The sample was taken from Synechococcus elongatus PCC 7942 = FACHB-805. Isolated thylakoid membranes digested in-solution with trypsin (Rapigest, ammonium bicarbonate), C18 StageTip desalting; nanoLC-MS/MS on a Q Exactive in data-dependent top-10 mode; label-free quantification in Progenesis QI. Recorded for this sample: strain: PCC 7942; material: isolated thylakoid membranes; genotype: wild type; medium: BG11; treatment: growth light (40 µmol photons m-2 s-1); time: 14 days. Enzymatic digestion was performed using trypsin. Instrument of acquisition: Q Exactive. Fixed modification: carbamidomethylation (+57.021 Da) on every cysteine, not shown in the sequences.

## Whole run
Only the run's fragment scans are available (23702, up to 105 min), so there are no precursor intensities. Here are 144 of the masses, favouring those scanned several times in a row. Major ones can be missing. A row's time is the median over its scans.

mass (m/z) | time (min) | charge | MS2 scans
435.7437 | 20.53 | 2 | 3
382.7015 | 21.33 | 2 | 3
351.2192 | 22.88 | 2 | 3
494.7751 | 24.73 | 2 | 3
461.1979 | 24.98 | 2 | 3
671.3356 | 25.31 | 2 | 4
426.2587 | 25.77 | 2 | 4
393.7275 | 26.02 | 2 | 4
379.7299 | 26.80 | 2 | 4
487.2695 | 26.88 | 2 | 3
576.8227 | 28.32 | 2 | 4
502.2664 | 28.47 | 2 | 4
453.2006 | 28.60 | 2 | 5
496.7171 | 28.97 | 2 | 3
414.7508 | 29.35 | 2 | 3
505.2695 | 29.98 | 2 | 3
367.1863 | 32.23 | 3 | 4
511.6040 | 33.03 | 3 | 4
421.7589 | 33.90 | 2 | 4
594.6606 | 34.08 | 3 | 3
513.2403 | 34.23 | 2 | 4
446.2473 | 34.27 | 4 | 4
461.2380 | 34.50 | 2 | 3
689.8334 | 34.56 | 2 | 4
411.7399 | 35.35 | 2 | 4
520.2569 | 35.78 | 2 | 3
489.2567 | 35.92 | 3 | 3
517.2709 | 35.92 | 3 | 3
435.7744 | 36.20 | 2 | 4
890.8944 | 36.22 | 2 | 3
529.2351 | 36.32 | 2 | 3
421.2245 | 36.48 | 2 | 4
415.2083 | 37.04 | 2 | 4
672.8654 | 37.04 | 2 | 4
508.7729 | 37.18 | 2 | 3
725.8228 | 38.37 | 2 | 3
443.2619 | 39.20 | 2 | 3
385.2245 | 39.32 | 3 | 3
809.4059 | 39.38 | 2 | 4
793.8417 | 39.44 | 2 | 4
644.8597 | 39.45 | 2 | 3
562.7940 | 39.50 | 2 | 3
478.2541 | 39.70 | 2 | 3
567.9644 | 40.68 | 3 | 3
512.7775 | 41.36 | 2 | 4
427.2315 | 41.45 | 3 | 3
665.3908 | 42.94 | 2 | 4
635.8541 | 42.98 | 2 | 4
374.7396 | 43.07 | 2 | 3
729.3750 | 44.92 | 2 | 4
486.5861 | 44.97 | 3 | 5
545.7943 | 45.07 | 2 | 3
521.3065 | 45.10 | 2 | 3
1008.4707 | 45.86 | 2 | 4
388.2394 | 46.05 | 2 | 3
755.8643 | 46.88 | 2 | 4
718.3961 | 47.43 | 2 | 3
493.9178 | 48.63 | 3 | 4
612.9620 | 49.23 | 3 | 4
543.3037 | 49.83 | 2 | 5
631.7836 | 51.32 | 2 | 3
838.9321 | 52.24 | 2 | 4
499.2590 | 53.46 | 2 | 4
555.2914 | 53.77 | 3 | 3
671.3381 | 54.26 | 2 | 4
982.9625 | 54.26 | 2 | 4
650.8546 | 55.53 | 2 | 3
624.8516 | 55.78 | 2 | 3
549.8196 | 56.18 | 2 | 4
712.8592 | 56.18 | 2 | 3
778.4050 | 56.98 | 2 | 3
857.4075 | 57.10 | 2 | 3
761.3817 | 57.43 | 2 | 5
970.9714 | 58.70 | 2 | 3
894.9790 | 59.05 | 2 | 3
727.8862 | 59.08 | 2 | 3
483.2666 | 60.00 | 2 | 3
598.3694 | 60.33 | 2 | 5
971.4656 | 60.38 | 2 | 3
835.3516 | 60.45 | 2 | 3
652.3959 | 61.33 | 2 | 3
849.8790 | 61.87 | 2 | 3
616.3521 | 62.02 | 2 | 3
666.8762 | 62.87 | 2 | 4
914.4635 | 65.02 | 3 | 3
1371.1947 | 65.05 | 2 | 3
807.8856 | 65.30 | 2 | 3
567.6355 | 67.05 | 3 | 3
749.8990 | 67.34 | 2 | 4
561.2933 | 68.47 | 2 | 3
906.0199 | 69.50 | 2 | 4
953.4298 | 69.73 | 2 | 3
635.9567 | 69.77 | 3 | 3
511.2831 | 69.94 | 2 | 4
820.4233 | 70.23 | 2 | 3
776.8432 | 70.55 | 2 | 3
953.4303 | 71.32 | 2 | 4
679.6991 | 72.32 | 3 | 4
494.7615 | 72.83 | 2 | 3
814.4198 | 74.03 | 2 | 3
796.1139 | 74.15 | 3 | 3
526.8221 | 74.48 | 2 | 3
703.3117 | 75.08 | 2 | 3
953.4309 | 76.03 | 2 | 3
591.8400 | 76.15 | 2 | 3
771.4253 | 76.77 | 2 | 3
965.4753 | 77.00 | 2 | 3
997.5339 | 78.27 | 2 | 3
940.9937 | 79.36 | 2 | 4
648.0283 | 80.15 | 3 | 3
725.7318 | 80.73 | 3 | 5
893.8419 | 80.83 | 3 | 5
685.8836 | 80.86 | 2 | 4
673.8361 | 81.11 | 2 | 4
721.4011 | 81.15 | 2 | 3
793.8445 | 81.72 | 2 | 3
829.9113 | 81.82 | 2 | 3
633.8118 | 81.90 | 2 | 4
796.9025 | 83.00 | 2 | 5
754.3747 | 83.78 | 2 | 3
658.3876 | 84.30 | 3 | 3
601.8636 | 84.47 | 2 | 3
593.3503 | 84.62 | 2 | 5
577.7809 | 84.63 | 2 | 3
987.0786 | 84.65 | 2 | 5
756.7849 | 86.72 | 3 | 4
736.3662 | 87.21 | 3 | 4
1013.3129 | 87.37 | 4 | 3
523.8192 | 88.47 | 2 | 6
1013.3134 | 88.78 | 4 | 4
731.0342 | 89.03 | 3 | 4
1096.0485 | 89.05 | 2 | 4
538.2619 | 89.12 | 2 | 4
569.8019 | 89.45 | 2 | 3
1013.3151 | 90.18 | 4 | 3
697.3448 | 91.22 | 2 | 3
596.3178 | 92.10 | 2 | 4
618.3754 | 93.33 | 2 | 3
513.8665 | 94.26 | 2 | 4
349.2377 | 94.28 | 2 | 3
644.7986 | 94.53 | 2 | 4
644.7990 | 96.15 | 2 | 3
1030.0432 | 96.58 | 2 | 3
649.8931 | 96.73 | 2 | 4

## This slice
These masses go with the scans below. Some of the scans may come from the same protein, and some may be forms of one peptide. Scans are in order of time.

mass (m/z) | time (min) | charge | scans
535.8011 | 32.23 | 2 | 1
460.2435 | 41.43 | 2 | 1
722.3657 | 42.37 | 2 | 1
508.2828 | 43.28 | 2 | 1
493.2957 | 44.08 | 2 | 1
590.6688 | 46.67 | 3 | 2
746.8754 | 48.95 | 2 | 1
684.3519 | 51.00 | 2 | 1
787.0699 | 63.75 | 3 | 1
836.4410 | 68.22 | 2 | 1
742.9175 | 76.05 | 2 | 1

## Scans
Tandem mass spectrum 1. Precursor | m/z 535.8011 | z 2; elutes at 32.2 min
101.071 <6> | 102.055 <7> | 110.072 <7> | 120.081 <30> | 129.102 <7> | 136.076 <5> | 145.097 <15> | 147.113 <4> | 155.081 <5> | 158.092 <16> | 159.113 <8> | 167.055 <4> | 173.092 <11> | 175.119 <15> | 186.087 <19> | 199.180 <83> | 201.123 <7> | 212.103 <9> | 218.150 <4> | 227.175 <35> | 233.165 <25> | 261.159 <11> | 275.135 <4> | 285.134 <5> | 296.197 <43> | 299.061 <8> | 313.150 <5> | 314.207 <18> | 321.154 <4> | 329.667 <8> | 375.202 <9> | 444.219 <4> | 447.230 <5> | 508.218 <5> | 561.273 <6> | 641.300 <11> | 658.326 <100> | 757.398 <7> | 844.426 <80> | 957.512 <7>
Best match: IISVPNTNGR
Confidence: 0.99
Assigned peaks: 175.119 y1, 447.230 y4, 561.273 y5, 658.326 y6, 329.667 y6(2+), 757.398 y7, 844.426 y8, 957.512 y9, 227.175 b2, 314.207 b3, 158.092 y1-NH3, 641.300 y6-NH3, 321.154 y6-NH3(2+), 296.197 b3-H2O, 199.180 a2, 201.123 IS internal, 212.103 PN internal, 313.150 PNT internal

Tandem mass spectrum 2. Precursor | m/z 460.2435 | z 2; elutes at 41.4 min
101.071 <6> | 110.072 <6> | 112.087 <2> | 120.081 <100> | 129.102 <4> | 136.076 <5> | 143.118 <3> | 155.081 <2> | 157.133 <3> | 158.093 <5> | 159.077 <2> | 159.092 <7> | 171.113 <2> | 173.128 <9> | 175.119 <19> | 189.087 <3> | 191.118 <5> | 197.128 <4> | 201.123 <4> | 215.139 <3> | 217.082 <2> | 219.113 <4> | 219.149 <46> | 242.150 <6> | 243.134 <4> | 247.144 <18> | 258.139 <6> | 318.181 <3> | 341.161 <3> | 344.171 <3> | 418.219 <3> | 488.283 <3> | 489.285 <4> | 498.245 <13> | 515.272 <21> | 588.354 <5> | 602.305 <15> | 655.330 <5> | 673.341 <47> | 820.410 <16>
Best match: VFASPGWR
Confidence: 0.99
Assigned peaks: 175.119 y1, 418.219 y3, 515.272 y4, 258.139 y4(2+), 602.305 y5, 673.341 y6, 820.410 y7, 247.144 b2, 318.181 b3, 158.093 y1-NH3, 344.171 y2-NH3, 498.245 y4-NH3, 655.330 y6-H2O, 219.149 a2, 155.081 PG internal, 159.077 AS internal, 191.118 FA-CO internal, 219.113 FA internal, 341.161 PGW internal, 112.087 immonium R-NH3, 120.081 immonium F, 159.092 immonium W

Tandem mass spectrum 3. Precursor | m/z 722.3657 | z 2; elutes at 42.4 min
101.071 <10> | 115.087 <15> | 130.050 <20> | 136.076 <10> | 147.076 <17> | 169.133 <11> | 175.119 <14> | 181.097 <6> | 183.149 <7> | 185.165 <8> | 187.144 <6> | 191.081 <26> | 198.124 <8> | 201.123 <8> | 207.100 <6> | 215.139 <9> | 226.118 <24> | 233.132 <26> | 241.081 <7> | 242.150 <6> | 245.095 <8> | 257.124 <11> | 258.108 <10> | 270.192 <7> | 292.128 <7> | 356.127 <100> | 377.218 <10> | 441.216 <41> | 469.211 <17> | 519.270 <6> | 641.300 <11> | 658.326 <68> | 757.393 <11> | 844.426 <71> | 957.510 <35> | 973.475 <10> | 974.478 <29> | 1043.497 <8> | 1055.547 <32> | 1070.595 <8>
Relative to scan 1, the neutral mass is about 373.13 Da heavier. Recurring here: scan 1's y1, y6, y7, y8 and y9.
Best match: EPM(ox)IISVPNTNGR
Confidence: 0.99
Assigned peaks: 175.119 y1, 658.326 y6, 757.393 y7, 844.426 y8, 957.510 y9, 1070.595 y10, 641.300 y6-NH3, 356.127 b3-H2O, 469.211 b4-H2O, 201.123 IS internal, 245.095 PM(ox) internal

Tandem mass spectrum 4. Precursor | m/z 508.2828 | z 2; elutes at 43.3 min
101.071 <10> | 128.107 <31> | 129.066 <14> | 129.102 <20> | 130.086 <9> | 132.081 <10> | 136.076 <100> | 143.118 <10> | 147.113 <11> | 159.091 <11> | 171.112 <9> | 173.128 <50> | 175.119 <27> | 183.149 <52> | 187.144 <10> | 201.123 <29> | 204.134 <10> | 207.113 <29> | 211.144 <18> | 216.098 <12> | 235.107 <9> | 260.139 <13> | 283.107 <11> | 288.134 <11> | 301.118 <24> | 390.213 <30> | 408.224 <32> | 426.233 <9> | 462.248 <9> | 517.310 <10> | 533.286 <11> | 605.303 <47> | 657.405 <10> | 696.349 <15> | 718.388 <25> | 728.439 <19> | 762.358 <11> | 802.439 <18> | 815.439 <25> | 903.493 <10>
Best match: VTPLSQWGK
Confidence: 0.99
Assigned peaks: 147.113 y1, 204.134 y2, 390.213 y3, 605.303 y5, 718.388 y6, 815.439 y7, 408.224 y7(2+), 201.123 b2, 129.102 y1-H2O, 130.086 y1-NH3, 173.128 a2, 426.233 PLSQ internal, 101.071 immonium Q, 159.091 immonium W

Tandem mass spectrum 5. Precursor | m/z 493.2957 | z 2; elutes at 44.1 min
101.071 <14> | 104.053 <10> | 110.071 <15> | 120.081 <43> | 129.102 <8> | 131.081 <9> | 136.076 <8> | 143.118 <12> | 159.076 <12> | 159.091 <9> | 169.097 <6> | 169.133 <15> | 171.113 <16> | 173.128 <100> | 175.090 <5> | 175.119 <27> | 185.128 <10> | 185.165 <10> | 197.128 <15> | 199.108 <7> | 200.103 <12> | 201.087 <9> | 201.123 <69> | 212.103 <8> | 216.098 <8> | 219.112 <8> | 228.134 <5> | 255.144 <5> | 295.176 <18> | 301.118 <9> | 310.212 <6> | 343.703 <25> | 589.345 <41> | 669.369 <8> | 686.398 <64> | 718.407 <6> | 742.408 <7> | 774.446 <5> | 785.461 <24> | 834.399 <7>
Best match: TVVPPAFVR
Confidence: 0.75
Assigned peaks: 175.119 y1, 589.345 y5, 295.176 y5(2+), 686.398 y6, 343.703 y6(2+), 785.461 y7, 201.123 b2, 669.369 y6-NH3, 173.128 a2, 169.097 PA internal, 169.133 VP-CO internal, 197.128 VP internal, 219.112 AF internal, 120.081 immonium F

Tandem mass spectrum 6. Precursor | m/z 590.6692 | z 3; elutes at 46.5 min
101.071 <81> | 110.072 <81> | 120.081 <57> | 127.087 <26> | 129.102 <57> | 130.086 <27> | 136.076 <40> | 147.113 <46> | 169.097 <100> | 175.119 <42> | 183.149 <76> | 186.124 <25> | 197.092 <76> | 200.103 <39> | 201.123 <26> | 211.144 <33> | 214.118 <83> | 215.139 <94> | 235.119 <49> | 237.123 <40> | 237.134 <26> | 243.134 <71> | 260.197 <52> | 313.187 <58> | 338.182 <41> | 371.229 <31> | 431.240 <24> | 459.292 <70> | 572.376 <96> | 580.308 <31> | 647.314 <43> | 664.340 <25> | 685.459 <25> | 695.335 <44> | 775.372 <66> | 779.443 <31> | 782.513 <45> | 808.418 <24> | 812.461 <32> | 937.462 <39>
Best match: VNPPHVTDQPIIAQLK
Confidence: 0.90
Assigned peaks: 147.113 y1, 260.197 y2, 459.292 y4, 572.376 y5, 685.459 y6, 782.513 y7, 214.118 b2, 129.102 y1-H2O, 130.086 y1-NH3, 371.229 y3-NH3, 197.092 b2-NH3, 186.124 a2, 313.187 IAQ internal, 338.182 HVT internal, 431.240 PPHV internal, 647.314 PPHVTD internal, 101.071 immonium Q, 110.072 immonium H

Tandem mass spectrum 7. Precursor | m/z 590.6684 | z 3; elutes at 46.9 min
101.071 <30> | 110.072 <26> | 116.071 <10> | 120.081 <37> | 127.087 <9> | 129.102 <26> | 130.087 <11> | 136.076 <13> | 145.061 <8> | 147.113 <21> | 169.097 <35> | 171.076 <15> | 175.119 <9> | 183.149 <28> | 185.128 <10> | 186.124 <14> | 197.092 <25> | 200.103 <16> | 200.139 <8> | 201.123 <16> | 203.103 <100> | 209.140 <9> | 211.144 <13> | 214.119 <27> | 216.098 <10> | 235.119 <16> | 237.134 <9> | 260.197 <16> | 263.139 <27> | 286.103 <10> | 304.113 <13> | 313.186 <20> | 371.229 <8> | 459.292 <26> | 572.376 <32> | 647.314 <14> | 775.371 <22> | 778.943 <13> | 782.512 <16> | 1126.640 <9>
The same precursor as scan 6 and at about the same time. Recurring here: scan 6's b2, y1, y2, y4, y5 and y7.
Best match: VNPPHVTDQPIIAQLK
Confidence: 0.90
Assigned peaks: 147.113 y1, 260.197 y2, 459.292 y4, 572.376 y5, 782.512 y7, 1126.640 y10, 778.943 y14(2+), 214.119 b2, 129.102 y1-H2O, 130.087 y1-NH3, 371.229 y3-NH3, 197.092 b2-NH3, 186.124 a2, 313.186 IAQ internal, 647.314 PPHVTD internal, 101.071 immonium Q, 110.072 immonium H

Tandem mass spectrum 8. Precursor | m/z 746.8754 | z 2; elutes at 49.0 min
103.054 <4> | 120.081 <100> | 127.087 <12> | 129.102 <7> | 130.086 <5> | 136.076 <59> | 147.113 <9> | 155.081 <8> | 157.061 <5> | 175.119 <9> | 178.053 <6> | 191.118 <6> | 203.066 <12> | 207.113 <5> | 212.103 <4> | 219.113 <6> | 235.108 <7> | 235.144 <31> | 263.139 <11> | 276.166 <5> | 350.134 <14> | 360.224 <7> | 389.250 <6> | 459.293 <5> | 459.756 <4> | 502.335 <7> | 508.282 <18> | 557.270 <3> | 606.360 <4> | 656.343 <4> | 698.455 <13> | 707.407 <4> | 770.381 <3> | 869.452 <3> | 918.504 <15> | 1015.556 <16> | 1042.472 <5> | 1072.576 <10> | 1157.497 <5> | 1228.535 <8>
Best match: SDFAGPPNTFVNVK
Confidence: 0.99
Assigned peaks: 147.113 y1, 360.224 y3, 459.293 y4, 606.360 y5, 707.407 y6, 918.504 y8, 459.756 y8(2+), 1015.556 y9, 508.282 y9(2+), 1072.576 y10, 203.066 b2, 350.134 b3, 129.102 y1-H2O, 130.086 y1-NH3, 127.087 GP-CO internal, 155.081 GP internal, 191.118 FA-CO internal, 212.103 PN internal, 219.113 FA internal, 557.270 PPNTF internal, 656.343 PPNTFV internal, 120.081 immonium F

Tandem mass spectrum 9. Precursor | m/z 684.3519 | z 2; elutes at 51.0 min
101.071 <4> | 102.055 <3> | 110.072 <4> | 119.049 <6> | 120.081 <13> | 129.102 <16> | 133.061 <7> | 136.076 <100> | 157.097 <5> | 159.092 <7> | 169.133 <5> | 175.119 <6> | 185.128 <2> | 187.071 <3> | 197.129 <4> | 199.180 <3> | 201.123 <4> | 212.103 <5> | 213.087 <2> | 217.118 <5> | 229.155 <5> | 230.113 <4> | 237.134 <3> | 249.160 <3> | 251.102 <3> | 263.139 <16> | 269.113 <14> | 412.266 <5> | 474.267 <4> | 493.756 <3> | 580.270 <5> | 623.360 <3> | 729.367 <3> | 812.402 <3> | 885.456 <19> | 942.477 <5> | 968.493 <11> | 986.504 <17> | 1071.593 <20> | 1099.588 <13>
Best match: GVVRPNFDTLYS
Confidence: 0.99
Assigned peaks: 269.113 y2, 157.097 b2, 412.266 b4, 623.360 b6, 885.456 b8, 986.504 b9, 493.756 b9(2+), 1099.588 b10, 251.102 y2-H2O, 968.493 b9-H2O, 129.102 a2, 1071.593 a10, 212.103 PN internal, 120.081 immonium F, 136.076 immonium Y

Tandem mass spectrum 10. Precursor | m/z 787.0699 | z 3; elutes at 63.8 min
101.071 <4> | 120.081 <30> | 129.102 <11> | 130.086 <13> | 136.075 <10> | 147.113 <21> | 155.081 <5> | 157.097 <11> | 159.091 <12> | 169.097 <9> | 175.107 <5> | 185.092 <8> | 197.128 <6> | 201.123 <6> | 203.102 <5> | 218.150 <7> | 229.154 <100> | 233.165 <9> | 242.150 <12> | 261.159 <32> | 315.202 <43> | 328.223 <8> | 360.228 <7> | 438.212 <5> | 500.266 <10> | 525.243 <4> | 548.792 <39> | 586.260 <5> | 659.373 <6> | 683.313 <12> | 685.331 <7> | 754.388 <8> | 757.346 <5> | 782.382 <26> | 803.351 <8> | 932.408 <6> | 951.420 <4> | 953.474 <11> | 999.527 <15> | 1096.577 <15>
Best match: TTGTQAQDFLLSPPGWSSAVPAK
Confidence: 0.90
Assigned peaks: 147.113 y1, 218.150 y2, 315.202 y3, 659.373 y7, 999.527 y10, 500.266 y10(2+), 1096.577 y11, 548.792 y11(2+), 203.102 b2, 803.351 b8, 129.102 y1-H2O, 130.086 y1-NH3, 201.123 y2-NH3, 185.092 b2-H2O, 932.408 b9-H2O, 175.107 a2, 155.081 PG internal, 169.097 PA internal, 197.128 VP internal, 233.165 FL-CO internal, 261.159 FL internal, 438.212 PPGW internal, 525.243 PPGWS internal, 586.260 PGWSSA internal, 101.071 immonium Q, 120.081 immonium F, 159.091 immonium W

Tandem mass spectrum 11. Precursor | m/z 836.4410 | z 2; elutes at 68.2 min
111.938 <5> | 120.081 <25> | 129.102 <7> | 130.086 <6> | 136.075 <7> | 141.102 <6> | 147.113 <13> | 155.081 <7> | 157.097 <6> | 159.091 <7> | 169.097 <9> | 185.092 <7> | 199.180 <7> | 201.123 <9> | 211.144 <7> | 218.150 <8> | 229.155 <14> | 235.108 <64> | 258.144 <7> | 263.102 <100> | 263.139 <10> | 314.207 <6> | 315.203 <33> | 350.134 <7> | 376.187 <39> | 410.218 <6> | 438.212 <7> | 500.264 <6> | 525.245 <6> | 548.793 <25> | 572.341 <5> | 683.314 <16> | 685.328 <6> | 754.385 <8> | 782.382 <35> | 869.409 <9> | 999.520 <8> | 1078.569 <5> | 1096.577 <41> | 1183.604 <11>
Relative to scan 10, the neutral mass is about 687.32 Da lighter. The peaks in common include scan 10's y1, y2, y3, y10, y10(2+), y11 and y11(2+).
Best match: DFLLSPPGWSSAVPAK
Confidence: 0.99
Assigned peaks: 147.113 y1, 218.150 y2, 315.203 y3, 572.341 y6, 999.520 y10, 500.264 y10(2+), 1096.577 y11, 548.793 y11(2+), 1183.604 y12, 263.102 b2, 376.187 b3, 129.102 y1-H2O, 130.086 y1-NH3, 201.123 y2-NH3, 1078.569 y11-H2O, 235.108 a2, 141.102 PA-CO internal, 155.081 PG internal, 157.097 SP-CO internal, 169.097 PA internal, 185.092 SP internal, 258.144 SAV internal, 314.207 LLS internal, 438.212 PPGW internal, 525.245 PPGWS internal, 120.081 immonium F, 159.091 immonium W

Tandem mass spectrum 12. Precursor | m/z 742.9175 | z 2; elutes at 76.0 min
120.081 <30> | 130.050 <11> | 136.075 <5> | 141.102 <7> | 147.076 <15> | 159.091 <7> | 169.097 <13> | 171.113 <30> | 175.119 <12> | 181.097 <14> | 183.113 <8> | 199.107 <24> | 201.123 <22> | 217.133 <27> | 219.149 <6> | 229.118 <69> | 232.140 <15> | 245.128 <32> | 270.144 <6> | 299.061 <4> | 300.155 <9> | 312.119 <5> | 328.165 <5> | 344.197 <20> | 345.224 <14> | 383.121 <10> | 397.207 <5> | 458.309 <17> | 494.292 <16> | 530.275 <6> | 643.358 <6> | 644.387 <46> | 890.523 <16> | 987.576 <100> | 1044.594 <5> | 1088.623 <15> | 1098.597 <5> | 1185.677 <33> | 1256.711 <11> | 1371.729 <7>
Best match: IDAPTPFVWIIGR
Confidence: 0.99
Assigned peaks: 175.119 y1, 232.140 y2, 345.224 y3, 458.309 y4, 644.387 y5, 890.523 y7, 987.576 y8, 494.292 y8(2+), 1088.623 y9, 1185.677 y10, 1256.711 y11, 1371.729 y12, 229.118 b2, 300.155 b3, 397.207 b4, 201.123 a2, 141.102 AP-CO internal, 169.097 AP internal, 171.113 IG internal, 181.097 PT-H2O internal, 199.107 PT internal, 217.133 PF-CO internal, 245.128 PF internal, 270.144 APT internal, 344.197 PFV internal, 530.275 PFVW internal, 643.358 PFVWI internal, 120.081 immonium F, 159.091 immonium W

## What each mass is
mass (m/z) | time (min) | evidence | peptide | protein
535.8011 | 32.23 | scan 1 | IISVPNTNGR | anL05
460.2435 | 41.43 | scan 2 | VFASPGWR | anL05
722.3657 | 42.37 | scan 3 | EPM(ox)IISVPNTNGR | anL05
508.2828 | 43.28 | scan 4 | VTPLSQWGK | anL05
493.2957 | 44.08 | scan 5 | TVVPPAFVR (uncertain) | anL05, if the peptide is right
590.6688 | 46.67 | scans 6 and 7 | VNPPHVTDQPIIAQLK | anL05
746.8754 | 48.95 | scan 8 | SDFAGPPNTFVNVK | anL05
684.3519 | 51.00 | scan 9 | GVVRPNFDTLYS | anL05
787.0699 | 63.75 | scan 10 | TTGTQAQDFLLSPPGWSSAVPAK | anL05
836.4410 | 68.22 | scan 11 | DFLLSPPGWSSAVPAK | anL05
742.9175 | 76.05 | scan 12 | IDAPTPFVWIIGR | anL05

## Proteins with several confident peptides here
- Scans 1, 2, 3, 4, 6, 7, 8, 9, 10, 11 and 12: 10 peptides of ANL05 (anL05, Q8KUW8). These scans cover residues 71-84, 93-104, 113-125, 138-168, 172-184, 205-213 and 254-269 of its 474 residues. Scan 5 may belong here too.